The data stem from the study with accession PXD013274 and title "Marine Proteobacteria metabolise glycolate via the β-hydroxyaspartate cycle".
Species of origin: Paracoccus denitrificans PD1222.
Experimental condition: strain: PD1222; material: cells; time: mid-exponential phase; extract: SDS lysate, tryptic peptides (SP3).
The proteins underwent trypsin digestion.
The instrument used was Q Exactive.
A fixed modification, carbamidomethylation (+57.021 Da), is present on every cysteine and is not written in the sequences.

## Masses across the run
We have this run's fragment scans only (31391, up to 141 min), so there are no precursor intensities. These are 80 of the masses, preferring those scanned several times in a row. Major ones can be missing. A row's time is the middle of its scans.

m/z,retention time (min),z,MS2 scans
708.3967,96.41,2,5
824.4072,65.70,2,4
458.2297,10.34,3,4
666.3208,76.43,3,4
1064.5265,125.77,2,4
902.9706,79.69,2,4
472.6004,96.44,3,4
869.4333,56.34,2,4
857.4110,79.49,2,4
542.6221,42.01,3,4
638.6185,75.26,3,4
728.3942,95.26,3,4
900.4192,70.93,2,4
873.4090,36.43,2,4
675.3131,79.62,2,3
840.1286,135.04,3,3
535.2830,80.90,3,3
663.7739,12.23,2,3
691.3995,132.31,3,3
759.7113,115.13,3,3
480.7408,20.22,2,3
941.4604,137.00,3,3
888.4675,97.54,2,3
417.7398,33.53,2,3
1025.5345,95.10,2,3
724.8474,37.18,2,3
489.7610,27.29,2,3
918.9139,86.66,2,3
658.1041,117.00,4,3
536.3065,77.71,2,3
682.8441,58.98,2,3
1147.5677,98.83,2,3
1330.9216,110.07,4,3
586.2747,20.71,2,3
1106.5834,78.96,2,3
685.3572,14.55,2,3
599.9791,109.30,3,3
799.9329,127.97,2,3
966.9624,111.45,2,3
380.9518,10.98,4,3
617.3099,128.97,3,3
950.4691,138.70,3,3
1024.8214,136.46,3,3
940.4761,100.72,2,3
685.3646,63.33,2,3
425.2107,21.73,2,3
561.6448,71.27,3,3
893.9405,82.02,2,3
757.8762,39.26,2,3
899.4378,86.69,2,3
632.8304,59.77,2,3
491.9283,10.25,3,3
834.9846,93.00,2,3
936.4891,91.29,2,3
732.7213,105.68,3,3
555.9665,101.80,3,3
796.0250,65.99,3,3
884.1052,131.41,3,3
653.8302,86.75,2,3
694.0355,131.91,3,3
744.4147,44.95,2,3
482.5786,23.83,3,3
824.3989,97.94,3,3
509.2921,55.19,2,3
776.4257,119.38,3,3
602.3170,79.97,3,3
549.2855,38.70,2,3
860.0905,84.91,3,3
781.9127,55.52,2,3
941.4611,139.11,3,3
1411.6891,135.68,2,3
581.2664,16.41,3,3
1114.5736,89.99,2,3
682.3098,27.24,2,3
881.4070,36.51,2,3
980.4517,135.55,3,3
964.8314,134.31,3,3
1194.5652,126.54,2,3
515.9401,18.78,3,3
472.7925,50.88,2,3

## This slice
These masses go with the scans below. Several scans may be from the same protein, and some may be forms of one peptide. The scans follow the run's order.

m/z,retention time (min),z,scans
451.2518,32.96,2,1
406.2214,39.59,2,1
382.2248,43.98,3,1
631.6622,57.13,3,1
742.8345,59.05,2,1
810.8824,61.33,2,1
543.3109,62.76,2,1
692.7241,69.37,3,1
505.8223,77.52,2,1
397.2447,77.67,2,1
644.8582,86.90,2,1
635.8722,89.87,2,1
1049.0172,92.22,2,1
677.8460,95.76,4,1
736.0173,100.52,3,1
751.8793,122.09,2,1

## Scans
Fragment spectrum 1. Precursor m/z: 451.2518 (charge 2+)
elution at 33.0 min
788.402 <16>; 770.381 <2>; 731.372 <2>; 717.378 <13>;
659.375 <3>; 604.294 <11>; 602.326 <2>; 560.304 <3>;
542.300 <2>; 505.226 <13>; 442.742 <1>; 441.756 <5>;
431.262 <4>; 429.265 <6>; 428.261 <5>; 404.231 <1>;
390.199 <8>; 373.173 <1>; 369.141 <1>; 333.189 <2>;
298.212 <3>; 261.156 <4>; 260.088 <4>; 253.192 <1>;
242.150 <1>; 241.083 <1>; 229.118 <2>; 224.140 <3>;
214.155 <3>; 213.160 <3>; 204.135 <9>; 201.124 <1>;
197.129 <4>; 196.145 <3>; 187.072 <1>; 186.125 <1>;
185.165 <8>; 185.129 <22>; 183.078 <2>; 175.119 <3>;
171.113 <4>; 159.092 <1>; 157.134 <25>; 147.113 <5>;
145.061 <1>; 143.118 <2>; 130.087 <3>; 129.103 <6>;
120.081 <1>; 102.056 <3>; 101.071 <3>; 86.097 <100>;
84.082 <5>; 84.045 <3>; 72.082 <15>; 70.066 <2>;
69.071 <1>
Suggested sequence: LALVDGEGK
Estimated probability: 99%
Ion assignments:
- immonium V, 72.08
- immonium E-H2O, 84.05
- immonium K-NH3, 84.08
- immonium L/I, 86.10
- immonium E, 102.06
- y1-H2O, 129.10
- y1-NH3, 130.09
- y1, 147.11
- a2, 157.13
- b2, 185.13
- internal-LV-CO, 185.17
- y2-H2O, 186.13
- internal-GE, 187.07
- y2, 204.14
- internal-LV, 213.16
- b3, 298.21
- y4-NH3, 373.17
- y4, 390.20
- p-NH3^2, 442.74
- y5, 505.23
- y6, 604.29
- y7, 717.38

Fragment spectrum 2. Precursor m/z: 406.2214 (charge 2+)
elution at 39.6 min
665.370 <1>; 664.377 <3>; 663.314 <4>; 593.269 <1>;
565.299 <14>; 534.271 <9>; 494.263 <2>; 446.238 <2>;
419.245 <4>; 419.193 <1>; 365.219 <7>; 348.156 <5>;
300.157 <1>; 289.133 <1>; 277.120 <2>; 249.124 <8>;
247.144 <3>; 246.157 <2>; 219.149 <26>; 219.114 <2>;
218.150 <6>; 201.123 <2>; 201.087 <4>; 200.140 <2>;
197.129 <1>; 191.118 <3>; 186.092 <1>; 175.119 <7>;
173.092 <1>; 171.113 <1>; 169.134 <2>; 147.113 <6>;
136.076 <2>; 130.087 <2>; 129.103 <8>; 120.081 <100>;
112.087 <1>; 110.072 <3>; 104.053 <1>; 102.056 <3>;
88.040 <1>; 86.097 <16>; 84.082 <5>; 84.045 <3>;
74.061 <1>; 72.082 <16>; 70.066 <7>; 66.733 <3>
Suggested sequence: FVAEFAK
Estimated probability: 99%
Ion assignments:
- immonium V, 72.08
- immonium E-H2O, 84.05
- immonium K-NH3, 84.08
- immonium E, 102.06
- immonium F, 120.08
- y1-H2O, 129.10
- y1-NH3, 130.09
- y1, 147.11
- internal-VA, 171.11
- internal-AE-CO, 173.09
- internal-FA-CO, 191.12
- y2-H2O, 200.14
- internal-AE, 201.09
- y2-NH3, 201.12
- y2, 218.15
- internal-FA, 219.11
- a2, 219.15
- b2, 247.14
- internal-EF-CO, 249.12
- internal-EF, 277.12
- internal-VAE, 300.16
- internal-AEF, 348.16
- y3, 365.22
- internal-AEFA, 419.19
- y4, 494.26
- y5, 565.30

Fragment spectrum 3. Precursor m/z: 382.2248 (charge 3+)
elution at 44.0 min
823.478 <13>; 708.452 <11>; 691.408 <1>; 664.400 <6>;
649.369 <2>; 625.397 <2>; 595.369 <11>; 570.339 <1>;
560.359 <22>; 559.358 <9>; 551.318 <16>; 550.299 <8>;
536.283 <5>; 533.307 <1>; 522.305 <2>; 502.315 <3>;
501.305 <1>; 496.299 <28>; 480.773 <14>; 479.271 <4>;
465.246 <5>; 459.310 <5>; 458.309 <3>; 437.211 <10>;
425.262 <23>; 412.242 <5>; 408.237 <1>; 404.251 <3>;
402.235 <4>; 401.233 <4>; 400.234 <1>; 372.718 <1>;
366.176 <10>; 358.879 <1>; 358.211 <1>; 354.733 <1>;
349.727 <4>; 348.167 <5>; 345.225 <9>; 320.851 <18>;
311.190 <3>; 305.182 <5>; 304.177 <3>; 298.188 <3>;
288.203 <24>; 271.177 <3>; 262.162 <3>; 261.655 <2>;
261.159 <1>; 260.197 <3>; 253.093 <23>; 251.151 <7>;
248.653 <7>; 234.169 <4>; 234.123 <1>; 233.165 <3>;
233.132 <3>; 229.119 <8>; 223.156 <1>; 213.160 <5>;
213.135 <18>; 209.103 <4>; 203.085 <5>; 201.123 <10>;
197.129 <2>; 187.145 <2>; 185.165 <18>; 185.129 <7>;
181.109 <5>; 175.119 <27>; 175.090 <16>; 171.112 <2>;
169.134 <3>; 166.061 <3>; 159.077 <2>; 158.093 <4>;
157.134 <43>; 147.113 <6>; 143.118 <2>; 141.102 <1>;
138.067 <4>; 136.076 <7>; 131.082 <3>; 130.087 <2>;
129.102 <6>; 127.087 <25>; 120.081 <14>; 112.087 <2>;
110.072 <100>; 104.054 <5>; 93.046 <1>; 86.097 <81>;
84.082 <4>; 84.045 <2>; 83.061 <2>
Suggested sequence: ALHDLVAHLR
Estimated probability: 99%
Ion assignments:
- immonium L/I, 86.10
- immonium H, 110.07
- immonium R-NH3, 112.09
- internal-VA-CO, 143.12
- a2, 157.13
- y1-NH3, 158.09
- internal-VA, 171.11
- y1, 175.12
- internal-AH-CO, 181.11
- b2, 185.13
- internal-LV-CO, 185.17
- internal-DL-CO, 201.12
- internal-AH, 209.10
- y3^2, 213.14
- internal-LV, 213.16
- internal-LH-CO, 223.16
- internal-DL, 229.12
- y4^2, 248.65
- internal-LH, 251.15
- internal-HD, 253.09
- y2-NH3, 271.18
- y2, 288.20
- y5^2, 298.19
- b3-H2O, 304.18
- y8^3, 320.85
- y6^2, 354.73
- internal-LHD, 366.18
- y3-NH3, 408.24
- y7^2, 412.24
- y3, 425.26
- b4, 437.21
- internal-HDLV, 465.25
- y4-NH3, 479.27
- y8^2, 480.77
- y4, 496.30
- a5, 522.31
- b5, 550.30
- y5, 595.37
- b6, 649.37
- y6, 708.45
- y7, 823.48

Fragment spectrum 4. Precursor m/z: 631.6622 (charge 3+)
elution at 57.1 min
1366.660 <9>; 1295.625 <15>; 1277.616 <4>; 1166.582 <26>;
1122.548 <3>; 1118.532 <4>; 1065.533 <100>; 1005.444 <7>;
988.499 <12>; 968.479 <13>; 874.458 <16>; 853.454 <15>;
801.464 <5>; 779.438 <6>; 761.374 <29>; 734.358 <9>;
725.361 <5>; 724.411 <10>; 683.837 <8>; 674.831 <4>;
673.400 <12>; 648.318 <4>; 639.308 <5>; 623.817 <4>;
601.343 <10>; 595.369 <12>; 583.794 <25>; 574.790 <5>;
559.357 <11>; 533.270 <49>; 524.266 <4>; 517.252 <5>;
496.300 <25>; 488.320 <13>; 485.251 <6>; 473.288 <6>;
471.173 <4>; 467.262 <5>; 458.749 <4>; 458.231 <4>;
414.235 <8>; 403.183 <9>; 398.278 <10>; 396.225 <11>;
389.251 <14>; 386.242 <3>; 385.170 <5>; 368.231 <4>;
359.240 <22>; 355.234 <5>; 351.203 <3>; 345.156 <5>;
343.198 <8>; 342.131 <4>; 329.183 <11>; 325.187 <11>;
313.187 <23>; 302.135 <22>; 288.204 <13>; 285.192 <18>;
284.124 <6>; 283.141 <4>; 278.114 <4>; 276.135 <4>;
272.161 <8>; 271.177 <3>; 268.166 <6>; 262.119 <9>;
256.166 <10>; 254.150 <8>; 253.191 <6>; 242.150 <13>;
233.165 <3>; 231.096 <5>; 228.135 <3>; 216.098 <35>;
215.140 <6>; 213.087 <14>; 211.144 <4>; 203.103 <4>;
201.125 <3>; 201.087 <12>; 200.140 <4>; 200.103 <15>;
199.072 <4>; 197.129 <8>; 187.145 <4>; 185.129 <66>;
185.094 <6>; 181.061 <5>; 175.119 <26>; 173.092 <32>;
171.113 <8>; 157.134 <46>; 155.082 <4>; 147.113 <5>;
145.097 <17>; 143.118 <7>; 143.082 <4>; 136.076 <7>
Suggested sequence: IAAGLTAETPDEEVHALR
Estimated probability: 99%
Ion assignments:
- internal-AA, 143.08
- internal-GL-CO, 143.12
- internal-TA-CO, 145.10
- internal-TA-H2O, 155.08
- a2, 157.13
- internal-GL, 171.11
- internal-TA, 173.09
- y1, 175.12
- internal-PD-CO, 185.09
- b2, 185.13
- internal-LT-CO, 187.15
- internal-LT-H2O, 197.13
- internal-AAG, 200.10
- internal-AE, 201.09
- internal-ET-CO, 203.10
- internal-PD, 213.09
- internal-LT, 215.14
- internal-ET, 231.10
- internal-AGL, 242.15
- internal-GLT-H2O, 254.15
- b3, 256.17
- y2-NH3, 271.18
- internal-GLT, 272.16
- internal-TAE-H2O, 284.12
- a4, 285.19
- y2, 288.20
- internal-TAE, 302.14
- b4, 313.19
- internal-PDE, 342.13
- internal-AGLT, 343.20
- y3, 359.24
- internal-TAET, 403.18
- internal-PDEE, 471.17
- y4, 496.30
- y9-H2O^2, 524.27
- y9^2, 533.27
- y10-H2O^2, 574.79
- y10^2, 583.79
- y5, 595.37
- y11-H2O^2, 639.31
- y11^2, 648.32
- y12-H2O^2, 674.83
- y12^2, 683.84
- y6, 724.41
- y13^2, 734.36
- y7, 853.45
- y8, 968.48
- y9, 1065.53
- y10, 1166.58
- y11-H2O, 1277.62
- y11, 1295.63
- y12, 1366.66
Probable second peptide in the scan: SQIFSTAEDNQNAVTIR (3+), giving b2 216.10, b3 329.18, y3 389.25, y4 488.32, y5 559.36, y6 673.40, y7 801.46

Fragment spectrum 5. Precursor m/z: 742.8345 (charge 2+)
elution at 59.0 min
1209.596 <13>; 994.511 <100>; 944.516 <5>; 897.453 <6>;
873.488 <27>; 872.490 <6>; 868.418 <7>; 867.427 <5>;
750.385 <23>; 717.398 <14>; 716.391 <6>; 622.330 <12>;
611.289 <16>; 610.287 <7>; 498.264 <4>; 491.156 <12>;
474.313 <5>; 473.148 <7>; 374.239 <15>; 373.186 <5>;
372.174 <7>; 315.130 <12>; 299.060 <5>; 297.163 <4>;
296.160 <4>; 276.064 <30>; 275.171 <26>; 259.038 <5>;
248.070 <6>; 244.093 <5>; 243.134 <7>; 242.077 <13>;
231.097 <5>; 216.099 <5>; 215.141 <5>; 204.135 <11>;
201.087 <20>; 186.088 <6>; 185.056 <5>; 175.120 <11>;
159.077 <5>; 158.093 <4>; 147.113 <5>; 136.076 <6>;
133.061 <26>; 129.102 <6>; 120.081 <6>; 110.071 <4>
Suggested sequence: DCGGTPFGAGNLYR
Estimated probability: 90%
Ion assignments:
- immonium F, 120.08
- immonium Y, 136.08
- y1-NH3, 158.09
- internal-GT, 159.08
- y1, 175.12
- internal-GAG, 186.09
- internal-GGT, 216.10
- a2, 248.07
- b2, 276.06
- internal-PFGA, 373.19
- b5-H2O, 473.15
- b5, 491.16
- y5, 622.33
- y7, 750.39
- y8, 897.45
- y9, 994.51
- y12, 1209.60

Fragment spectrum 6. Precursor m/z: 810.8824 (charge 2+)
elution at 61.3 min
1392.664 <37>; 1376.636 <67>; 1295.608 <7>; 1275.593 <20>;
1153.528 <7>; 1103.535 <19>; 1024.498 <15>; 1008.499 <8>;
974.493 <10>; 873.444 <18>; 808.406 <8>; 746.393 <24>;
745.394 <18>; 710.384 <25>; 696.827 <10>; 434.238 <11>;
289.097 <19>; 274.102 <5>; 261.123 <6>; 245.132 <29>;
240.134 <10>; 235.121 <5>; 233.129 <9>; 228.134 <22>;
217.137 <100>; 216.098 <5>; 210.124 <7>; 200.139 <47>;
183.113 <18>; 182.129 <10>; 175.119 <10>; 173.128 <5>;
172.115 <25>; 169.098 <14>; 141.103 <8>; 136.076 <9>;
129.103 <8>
Suggested sequence: MITGDETYYLSATR
Estimated probability: 99%
Ion assignments:
- immonium Y, 136.08
- y1, 175.12
- a2, 217.14
- b2, 245.13
- internal-TGD, 274.10
- y4, 434.24
- y6, 710.38
- y7, 873.44
- y8, 974.49
- y9, 1103.54
- y11, 1275.59
- y12, 1376.64

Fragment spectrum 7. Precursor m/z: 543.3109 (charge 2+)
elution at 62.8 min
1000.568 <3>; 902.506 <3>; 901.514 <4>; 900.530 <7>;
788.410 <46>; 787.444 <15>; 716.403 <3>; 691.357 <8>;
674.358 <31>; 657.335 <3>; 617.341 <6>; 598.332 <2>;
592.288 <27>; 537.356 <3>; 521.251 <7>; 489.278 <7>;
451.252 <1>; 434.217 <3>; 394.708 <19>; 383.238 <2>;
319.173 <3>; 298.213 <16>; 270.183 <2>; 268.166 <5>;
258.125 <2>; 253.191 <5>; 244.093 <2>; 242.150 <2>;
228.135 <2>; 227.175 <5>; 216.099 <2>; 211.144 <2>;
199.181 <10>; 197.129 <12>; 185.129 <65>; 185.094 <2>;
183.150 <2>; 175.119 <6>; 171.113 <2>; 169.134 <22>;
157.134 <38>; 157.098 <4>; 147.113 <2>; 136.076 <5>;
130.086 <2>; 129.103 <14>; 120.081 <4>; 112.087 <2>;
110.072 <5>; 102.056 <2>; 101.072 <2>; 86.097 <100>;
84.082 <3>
Suggested sequence: ALLPVASGMAR
Estimated probability: 99%
Ion assignments:
- immonium L/I, 86.10
- immonium R-NH3, 112.09
- a2, 157.13
- internal-PV-CO, 169.13
- internal-VA, 171.11
- y1, 175.12
- internal-LP-CO, 183.15
- b2, 185.13
- internal-PV, 197.13
- internal-LL-CO, 199.18
- internal-LP, 211.14
- internal-ASG, 216.10
- internal-LL, 227.18
- internal-PVA, 268.17
- b3, 298.21
- y8^2, 394.71
- y4, 434.22
- y9^2, 451.25
- y5, 521.25
- y6, 592.29
- y7, 691.36
- y8, 788.41
Probable second peptide in the scan: GVILNEPSVVAYHVK (3+), giving y1 147.11, b2 157.10, b3 270.18, y3 383.24, y5 617.34, y8 902.51

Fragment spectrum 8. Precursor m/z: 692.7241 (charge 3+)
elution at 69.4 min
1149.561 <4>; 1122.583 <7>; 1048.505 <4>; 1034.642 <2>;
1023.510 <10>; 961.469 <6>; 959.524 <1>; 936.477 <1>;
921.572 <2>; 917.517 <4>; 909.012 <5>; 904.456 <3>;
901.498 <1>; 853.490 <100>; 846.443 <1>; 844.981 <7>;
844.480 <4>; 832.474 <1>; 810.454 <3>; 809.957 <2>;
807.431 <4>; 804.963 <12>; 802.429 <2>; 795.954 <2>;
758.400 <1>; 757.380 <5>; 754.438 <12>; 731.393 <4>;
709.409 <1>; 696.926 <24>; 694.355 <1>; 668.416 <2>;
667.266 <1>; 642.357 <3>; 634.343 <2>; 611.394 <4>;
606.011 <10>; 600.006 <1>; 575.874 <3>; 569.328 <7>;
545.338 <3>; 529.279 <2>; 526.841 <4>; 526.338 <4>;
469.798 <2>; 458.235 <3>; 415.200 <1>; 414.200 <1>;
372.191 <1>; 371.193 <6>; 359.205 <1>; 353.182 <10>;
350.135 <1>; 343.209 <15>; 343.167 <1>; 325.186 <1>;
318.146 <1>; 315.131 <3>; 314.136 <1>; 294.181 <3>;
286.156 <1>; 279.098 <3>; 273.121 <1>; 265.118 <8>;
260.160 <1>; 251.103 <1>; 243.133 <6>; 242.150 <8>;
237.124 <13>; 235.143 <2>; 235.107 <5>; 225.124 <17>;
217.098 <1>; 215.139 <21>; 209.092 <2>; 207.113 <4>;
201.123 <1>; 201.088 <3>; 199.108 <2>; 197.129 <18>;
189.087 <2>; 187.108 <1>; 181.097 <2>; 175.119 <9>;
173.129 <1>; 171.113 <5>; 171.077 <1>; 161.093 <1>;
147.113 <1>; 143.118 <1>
Suggested sequence: ELQPTDGNAVILVRPQGLR
Estimated probability: 99%
Ion assignments:
- internal-AV-CO, 143.12
- internal-AV, 171.11
- y1, 175.12
- internal-PT-H2O, 181.10
- internal-PT, 199.11
- a2, 215.14
- b2-H2O, 225.12
- internal-LQ, 242.15
- b2, 243.13
- internal-PTD, 314.14
- b3-H2O, 353.18
- b3, 371.19
- y8^2, 469.80
- y9^2, 526.34
- y9^2 iso1, 526.84
- y16^3, 569.33
- y10^2, 575.87
- y11^2, 611.39
- y12^2, 668.42
- y13^2, 696.93
- y6-NH3, 709.41
- y14^2, 754.44
- y15-H2O^2, 795.95
- y15^2, 804.96
- y16-H2O^2, 844.48
- y16-NH3^2, 844.98
- y16^2, 853.49
- y17-NH3^2, 909.01
- y17^2, 917.52
- y8-NH3, 921.57
- y9-NH3, 1034.64

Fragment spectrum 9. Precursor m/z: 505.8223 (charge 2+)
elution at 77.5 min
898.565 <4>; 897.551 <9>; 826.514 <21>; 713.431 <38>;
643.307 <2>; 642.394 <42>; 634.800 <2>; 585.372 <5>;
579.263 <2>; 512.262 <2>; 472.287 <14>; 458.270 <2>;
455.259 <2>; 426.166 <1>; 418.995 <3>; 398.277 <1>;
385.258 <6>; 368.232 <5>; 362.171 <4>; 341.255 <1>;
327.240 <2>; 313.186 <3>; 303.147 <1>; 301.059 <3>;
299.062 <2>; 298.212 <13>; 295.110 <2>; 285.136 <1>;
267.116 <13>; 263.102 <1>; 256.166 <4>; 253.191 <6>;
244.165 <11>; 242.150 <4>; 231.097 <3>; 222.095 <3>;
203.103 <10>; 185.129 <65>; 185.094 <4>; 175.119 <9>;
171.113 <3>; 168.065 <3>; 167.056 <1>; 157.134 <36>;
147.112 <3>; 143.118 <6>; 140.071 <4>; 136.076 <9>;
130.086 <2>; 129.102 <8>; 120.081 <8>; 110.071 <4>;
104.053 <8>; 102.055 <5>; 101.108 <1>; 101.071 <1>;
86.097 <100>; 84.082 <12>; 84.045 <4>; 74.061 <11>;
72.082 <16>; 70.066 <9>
Suggested sequence: IALAGLSPLR
Estimated probability: 99%
Ion assignments:
- immonium P, 70.07
- immonium L/I, 86.10
- internal-GL-CO, 143.12
- a2, 157.13
- internal-GL, 171.11
- y1, 175.12
- internal-SP, 185.09
- b2, 185.13
- internal-LAG, 242.15
- internal-ALA, 256.17
- b3, 298.21
- y6-NH3^2, 313.19
- y3-NH3, 368.23
- y3, 385.26
- y4-NH3, 455.26
- y4, 472.29
- y5, 585.37
- y6, 642.39
- y7, 713.43
- y8, 826.51
- y9, 897.55

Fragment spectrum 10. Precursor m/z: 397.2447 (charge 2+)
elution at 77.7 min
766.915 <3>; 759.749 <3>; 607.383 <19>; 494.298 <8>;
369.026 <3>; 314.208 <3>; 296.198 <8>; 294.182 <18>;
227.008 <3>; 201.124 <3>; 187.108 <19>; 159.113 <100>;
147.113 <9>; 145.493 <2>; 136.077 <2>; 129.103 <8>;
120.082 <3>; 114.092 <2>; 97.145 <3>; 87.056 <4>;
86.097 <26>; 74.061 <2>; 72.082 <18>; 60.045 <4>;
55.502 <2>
Suggested sequence: SVLSLFK
Estimated probability: 98%
Ion assignments:
- a1, 60.05
- immonium V, 72.08
- immonium L/I, 86.10
- immonium F, 120.08
- y1-H2O, 129.10
- y1, 147.11
- a2, 159.11
- b2, 187.11
- internal-LS, 201.12
- y2, 294.18
- internal-LSL-H2O, 296.20
- internal-LSL, 314.21
- y4, 494.30
- y5, 607.38

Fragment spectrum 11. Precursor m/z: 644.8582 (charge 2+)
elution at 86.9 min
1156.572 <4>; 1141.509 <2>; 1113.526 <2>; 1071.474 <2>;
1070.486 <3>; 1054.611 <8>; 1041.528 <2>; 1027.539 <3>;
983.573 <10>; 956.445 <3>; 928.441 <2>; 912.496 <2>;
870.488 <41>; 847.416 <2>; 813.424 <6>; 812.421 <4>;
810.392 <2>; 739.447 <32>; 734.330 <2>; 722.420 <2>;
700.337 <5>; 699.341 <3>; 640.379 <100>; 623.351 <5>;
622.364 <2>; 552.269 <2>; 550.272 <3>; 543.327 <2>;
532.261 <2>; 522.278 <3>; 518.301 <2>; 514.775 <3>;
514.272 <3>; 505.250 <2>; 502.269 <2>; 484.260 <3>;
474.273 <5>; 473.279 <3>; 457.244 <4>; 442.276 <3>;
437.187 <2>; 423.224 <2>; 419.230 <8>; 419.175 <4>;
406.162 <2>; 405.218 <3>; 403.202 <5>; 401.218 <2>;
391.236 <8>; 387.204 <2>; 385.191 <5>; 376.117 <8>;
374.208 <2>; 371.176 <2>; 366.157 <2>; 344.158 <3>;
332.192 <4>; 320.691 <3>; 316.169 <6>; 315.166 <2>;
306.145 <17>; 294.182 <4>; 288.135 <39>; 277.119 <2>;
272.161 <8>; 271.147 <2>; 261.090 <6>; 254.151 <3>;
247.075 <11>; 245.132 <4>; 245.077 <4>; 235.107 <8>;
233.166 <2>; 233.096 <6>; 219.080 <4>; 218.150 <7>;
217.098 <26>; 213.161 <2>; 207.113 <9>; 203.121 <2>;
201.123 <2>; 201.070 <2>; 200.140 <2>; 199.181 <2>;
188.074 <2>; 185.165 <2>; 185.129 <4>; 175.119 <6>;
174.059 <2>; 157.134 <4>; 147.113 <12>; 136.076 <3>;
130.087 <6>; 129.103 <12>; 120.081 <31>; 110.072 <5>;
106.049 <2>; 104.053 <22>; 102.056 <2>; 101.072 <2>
Suggested sequence: FSALMVPTGPLR
Estimated probability: 99%
Ion assignments:
- immonium M, 104.05
- immonium F, 120.08
- internal-AL-CO, 157.13
- y1, 175.12
- internal-AL, 185.13
- a2, 207.11
- b2-H2O, 217.10
- b2, 235.11
- internal-LM, 245.13
- internal-SAL-H2O, 254.15
- internal-SAL, 272.16
- b3-H2O, 288.14
- b3, 306.15
- internal-ALM, 316.17
- y6^2, 320.69
- a4, 391.24
- b4-H2O, 401.22
- internal-SALM, 403.20
- b4, 419.23
- y4, 442.28
- a5, 522.28
- b5-H2O, 532.26
- y5, 543.33
- b5, 550.27
- y6-H2O, 622.36
- y6-NH3, 623.35
- y6, 640.38
- y7-NH3, 722.42
- y7, 739.45
- y8, 870.49
- y9, 983.57
- y10, 1054.61
Probable second peptide in the scan: MDEVIFEEFK (2+), giving y1 147.11, b2 247.08, y2 294.18, b3 376.12, y3 423.22, y4 552.27, y5 699.34, y6 812.42

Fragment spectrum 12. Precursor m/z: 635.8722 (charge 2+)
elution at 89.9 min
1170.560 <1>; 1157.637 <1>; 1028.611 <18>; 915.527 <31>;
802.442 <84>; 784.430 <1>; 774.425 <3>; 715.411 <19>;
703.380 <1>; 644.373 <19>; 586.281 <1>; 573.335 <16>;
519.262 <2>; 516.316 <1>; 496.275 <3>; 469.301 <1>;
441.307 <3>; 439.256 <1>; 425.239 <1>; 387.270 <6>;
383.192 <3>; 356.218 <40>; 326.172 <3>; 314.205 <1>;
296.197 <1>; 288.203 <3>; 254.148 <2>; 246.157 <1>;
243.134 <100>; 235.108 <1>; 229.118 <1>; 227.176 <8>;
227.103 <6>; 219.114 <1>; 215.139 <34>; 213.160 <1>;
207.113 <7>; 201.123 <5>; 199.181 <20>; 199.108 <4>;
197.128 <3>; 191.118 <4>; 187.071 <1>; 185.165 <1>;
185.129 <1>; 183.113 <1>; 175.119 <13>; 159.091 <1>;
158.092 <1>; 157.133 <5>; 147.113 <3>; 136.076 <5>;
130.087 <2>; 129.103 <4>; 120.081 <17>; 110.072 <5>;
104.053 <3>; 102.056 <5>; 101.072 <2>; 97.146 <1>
Suggested sequence: LELISAAGEVLR
Estimated probability: 99%
Ion assignments:
- immonium E, 102.06
- y1-NH3, 158.09
- y1, 175.12
- internal-IS-H2O, 183.11
- internal-VL-CO, 185.17
- internal-GE, 187.07
- internal-LI-CO, 199.18
- internal-IS, 201.12
- internal-VL, 213.16
- a2, 215.14
- internal-LI, 227.18
- internal-EV, 229.12
- b2, 243.13
- y2, 288.20
- internal-LIS-H2O, 296.20
- internal-LIS, 314.21
- b3, 356.22
- y3, 387.27
- a4, 441.31
- b4, 469.30
- y4, 516.32
- y5, 573.34
- y6, 644.37
- y7, 715.41
- y8-H2O, 784.43
- y8, 802.44
- y9, 915.53
- y10, 1028.61

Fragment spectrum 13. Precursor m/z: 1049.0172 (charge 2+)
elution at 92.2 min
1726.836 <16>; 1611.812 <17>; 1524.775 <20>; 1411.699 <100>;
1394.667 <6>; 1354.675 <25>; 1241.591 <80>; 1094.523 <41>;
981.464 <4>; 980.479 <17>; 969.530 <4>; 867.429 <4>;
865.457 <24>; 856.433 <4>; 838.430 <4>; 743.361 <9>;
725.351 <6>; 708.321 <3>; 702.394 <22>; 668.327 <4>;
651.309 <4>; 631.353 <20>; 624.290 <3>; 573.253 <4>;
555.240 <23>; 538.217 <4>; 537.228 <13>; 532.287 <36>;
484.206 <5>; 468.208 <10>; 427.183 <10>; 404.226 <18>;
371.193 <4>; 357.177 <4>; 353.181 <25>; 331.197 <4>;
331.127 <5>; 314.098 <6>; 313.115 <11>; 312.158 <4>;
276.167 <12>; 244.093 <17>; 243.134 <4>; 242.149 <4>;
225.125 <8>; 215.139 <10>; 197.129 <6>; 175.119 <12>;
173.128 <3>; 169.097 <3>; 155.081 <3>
Suggested sequence: ELQDSLGLFNDYAVQQTR
Estimated probability: 99%
Ion assignments:
- y1, 175.12
- a2, 215.14
- b2-H2O, 225.13
- internal-LQ, 242.15
- b2, 243.13
- internal-QD, 244.09
- y2, 276.17
- internal-QDS-H2O, 313.12
- internal-QDS, 331.13
- b3-H2O, 353.18
- internal-LQD, 357.18
- b3, 371.19
- y3, 404.23
- b4-H2O, 468.21
- y4, 532.29
- b5-H2O, 555.24
- b5, 573.25
- y5, 631.35
- b6-H2O, 668.33
- y6, 702.39
- b7-H2O, 725.35
- b7, 743.36
- b8-H2O, 838.43
- y7, 865.46
- y8, 980.48
- y9, 1094.52
- y10, 1241.59
- y11, 1354.68
- y12-NH3, 1394.67
- y12, 1411.70
- y13, 1524.78
- y14, 1611.81
- y15, 1726.84

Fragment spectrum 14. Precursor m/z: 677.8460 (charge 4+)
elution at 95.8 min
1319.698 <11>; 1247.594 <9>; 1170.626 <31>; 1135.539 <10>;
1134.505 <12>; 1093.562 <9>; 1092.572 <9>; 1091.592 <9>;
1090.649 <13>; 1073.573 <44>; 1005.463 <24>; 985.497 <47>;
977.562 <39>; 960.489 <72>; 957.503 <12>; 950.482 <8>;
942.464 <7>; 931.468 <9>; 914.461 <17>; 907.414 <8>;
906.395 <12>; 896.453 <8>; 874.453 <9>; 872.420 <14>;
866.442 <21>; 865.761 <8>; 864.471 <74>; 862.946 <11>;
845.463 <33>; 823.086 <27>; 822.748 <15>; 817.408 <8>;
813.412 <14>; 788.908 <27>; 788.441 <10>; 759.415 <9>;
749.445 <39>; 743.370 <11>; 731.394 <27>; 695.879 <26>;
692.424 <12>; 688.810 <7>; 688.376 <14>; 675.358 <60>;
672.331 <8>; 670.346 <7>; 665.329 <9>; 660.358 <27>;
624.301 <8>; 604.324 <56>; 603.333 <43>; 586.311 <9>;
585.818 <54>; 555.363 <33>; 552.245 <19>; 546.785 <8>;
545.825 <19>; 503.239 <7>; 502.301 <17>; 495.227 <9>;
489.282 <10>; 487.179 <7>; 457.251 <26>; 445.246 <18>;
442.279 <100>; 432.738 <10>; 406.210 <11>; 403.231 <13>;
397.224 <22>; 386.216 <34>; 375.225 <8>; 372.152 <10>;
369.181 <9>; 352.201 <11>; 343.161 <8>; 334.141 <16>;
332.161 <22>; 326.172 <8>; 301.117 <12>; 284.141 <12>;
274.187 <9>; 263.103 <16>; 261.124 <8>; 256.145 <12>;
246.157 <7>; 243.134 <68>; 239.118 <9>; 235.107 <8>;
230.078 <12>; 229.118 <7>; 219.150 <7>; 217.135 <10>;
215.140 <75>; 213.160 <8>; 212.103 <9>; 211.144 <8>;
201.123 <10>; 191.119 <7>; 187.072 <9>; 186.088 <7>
Suggested sequence: IEVGREETAFDAANDLIDGHLPVAR
Estimated probability: 99%
Ion assignments:
- internal-AN, 186.09
- internal-DA, 187.07
- internal-EV-CO, 201.12
- internal-LP, 211.14
- a2, 215.14
- internal-EV, 229.12
- internal-ND, 230.08
- internal-FD-CO, 235.11
- b2, 243.13
- y2, 246.16
- internal-FD, 263.10
- internal-AND, 301.12
- internal-AFD, 334.14
- internal-NDL, 343.16
- internal-DAAN, 372.15
- y7^2, 375.23
- y8^2, 432.74
- y4, 442.28
- y9^2, 489.28
- y10^2, 545.83
- y5, 555.36
- y11^2, 603.33
- b11^2, 624.30
- y12^2, 660.36
- y6, 692.42
- y13^2, 695.88
- y14^2, 731.39
- y7, 749.45
- y15^2, 788.91
- b7, 813.41
- y23^3, 822.75
- y23^3 iso1, 823.09
- y8, 864.47
- y24^3, 865.76
- b8-H2O, 896.45
- b8, 914.46
- a9, 957.50
- y9, 977.56
- b9, 985.50
- y10, 1090.65
- b11, 1247.59
- y12, 1319.70

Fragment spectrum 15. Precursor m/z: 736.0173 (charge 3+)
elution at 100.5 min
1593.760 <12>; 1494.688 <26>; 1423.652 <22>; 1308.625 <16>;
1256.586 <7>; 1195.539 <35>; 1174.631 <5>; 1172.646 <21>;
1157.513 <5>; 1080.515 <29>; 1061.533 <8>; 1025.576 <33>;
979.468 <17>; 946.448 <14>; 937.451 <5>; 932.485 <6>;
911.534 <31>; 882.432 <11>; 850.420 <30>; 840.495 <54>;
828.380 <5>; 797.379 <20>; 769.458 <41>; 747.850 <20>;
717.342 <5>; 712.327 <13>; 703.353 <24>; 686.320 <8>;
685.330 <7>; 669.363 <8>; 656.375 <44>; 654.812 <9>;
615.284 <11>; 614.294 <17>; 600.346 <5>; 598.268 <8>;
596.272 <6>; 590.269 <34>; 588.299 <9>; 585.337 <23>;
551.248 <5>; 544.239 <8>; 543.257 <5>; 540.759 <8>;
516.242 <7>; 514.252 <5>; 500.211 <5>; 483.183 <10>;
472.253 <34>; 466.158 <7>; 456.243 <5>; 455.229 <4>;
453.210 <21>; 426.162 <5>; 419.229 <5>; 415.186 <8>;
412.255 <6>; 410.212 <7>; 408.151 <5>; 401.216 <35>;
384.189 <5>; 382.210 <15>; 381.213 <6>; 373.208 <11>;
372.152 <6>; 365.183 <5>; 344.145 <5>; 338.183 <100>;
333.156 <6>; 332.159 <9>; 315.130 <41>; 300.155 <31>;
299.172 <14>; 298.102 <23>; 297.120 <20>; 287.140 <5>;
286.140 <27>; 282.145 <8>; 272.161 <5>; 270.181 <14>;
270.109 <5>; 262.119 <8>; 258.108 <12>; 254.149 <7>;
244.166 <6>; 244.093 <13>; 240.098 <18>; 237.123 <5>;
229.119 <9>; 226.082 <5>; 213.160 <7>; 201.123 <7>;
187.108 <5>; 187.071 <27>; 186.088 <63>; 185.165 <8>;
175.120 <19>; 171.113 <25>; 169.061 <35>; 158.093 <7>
Suggested sequence: ANEQGIVADLDTEFLHDYR
Estimated probability: 99%
Ion assignments:
- a2, 158.09
- b2-NH3, 169.06
- internal-GI, 171.11
- y1, 175.12
- internal-IV-CO, 185.17
- b2, 186.09
- internal-AD, 187.07
- internal-DL-CO, 201.12
- internal-IV, 213.16
- internal-NE-H2O, 226.08
- internal-DL, 229.12
- internal-EQ-H2O, 240.10
- internal-NE, 244.09
- internal-EQ, 258.11
- internal-GIV, 270.18
- internal-VAD, 286.14
- a3, 287.14
- b3-H2O, 297.12
- b3-NH3, 298.10
- internal-QGI, 299.17
- internal-ADL, 300.16
- b3, 315.13
- y2, 338.18
- internal-DLD, 344.15
- internal-NEQ, 372.15
- internal-ADLD, 415.19
- b4-NH3, 426.16
- y3, 453.21
- b5-NH3, 483.18
- b5, 500.21
- y8^2, 540.76
- y4, 590.27
- b6-NH3, 596.27
- y9^2, 598.27
- y10^2, 654.81
- y5-NH3, 686.32
- y5, 703.35
- y11^2, 712.33
- y12^2, 747.85
- y13^2, 797.38
- y6, 850.42
- y15^2, 882.43
- y16-H2O^2, 937.45
- y7, 979.47
- y8, 1080.52
- y9, 1195.54
- y10, 1308.63
- y11, 1423.65
- y12, 1494.69
- y13, 1593.76

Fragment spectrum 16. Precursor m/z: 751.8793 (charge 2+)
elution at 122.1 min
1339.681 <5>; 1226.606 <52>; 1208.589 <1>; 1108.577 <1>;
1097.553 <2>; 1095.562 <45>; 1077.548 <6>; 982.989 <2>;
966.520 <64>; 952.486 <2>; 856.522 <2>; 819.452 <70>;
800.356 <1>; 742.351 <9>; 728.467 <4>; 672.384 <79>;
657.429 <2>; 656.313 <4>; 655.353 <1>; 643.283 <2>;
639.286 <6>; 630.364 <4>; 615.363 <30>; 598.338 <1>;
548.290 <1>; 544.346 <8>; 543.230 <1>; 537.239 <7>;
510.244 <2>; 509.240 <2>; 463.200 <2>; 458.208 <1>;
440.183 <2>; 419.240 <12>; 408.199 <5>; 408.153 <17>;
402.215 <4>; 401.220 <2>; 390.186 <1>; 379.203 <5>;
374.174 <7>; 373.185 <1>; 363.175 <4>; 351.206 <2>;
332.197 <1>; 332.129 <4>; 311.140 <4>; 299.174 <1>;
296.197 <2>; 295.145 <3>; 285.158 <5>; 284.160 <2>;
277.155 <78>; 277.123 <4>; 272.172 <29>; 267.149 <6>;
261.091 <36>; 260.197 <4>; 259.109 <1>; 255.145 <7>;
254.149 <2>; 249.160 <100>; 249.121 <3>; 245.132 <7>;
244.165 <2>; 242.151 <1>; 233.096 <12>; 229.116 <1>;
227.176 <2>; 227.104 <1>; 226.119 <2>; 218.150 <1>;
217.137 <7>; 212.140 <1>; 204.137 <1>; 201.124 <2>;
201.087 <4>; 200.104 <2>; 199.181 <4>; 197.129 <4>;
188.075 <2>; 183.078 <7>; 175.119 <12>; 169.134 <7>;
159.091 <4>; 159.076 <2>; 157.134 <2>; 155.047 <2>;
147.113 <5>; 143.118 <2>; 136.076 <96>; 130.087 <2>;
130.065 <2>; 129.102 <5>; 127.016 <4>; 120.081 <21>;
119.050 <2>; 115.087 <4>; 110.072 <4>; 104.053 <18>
Suggested sequence: YLMEFFGPVFPR
Estimated probability: 99%
Ion assignments:
- immonium M, 104.05
- immonium F, 120.08
- immonium Y, 136.08
- internal-PV-CO, 169.13
- y1, 175.12
- internal-PV, 197.13
- internal-LM-CO, 217.14
- internal-ME-CO, 233.10
- internal-LM, 245.13
- a2, 249.16
- internal-GPV, 254.15
- y2-NH3, 255.15
- internal-ME, 261.09
- internal-FF-CO, 267.15
- y2, 272.17
- b2, 277.16
- internal-FF, 295.15
- internal-LME, 374.17
- b3-H2O, 390.19
- internal-FGPV, 401.22
- y3-NH3, 402.22
- b3, 408.20
- y3, 419.24
- a4, 509.24
- b4, 537.24
- y9^2, 548.29
- y5-NH3, 598.34
- y5, 615.36
- y6-NH3, 655.35
- y6, 672.38
- y7, 819.45
- y8, 966.52
- y9-H2O, 1077.55
- y9, 1095.56
- y10-H2O, 1208.59
- y10, 1226.61
- y11, 1339.68
Probable second peptide in the scan: AAYAEHVPLVGICFGHQIIAQALGGAVIK (4+), giving y1 147.11, y2 260.20, y6 544.35, b6 643.28, y7 657.43, y8 728.47, b7 742.35, y9 856.52, b9 952.49, b11 1108.58

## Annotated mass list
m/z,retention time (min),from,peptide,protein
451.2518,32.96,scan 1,LALVDGEGK,CHAD domain containing protein (A1AY45)
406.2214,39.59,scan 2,FVAEFAK,CHAD domain containing protein (A1AY45)
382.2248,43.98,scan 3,ALHDLVAHLR,CHAD domain containing protein (A1AY45)
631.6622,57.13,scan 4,IAAGLTAETPDEEVHALR,CHAD domain containing protein (A1AY45)
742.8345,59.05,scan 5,DCGGTPFGAGNLYR,CHAD domain containing protein (A1AY45)
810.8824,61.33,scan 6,MITGDETYYLSATR,CHAD domain containing protein (A1AY45)
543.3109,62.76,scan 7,ALLPVASGMAR,CHAD domain containing protein (A1AY45)
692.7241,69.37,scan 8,ELQPTDGNAVILVRPQGLR,CHAD domain containing protein (A1AY45)
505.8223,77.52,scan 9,IALAGLSPLR,CHAD domain containing protein (A1AY45)
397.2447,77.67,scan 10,SVLSLFK,CHAD domain containing protein (A1AY45)
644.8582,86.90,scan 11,FSALMVPTGPLR,CHAD domain containing protein (A1AY45)
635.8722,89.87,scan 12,LELISAAGEVLR,CHAD domain containing protein (A1AY45)
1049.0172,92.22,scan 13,ELQDSLGLFNDYAVQQTR,CHAD domain containing protein (A1AY45)
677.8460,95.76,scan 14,IEVGREETAFDAANDLIDGHLPVAR,CHAD domain containing protein (A1AY45)
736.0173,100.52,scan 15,ANEQGIVADLDTEFLHDYR,CHAD domain containing protein (A1AY45)
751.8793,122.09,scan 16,YLMEFFGPVFPR,CHAD domain containing protein (A1AY45)

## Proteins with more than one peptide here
- Scans 1, 2, 3, 4, 5, 6, 7, 8, 9, 10, 11, 12, 13, 14, 15 and 16: 16 peptides of CHAD domain containing protein (Pden_0072, A1AY45). These scans cover residues 1-14, 63-74, 83-89, 94-114, 118-126, 135-153, 158-181, 196-239, 247-253, 268-279, 375-392, 400-411 and 423-440 of its 505 residues.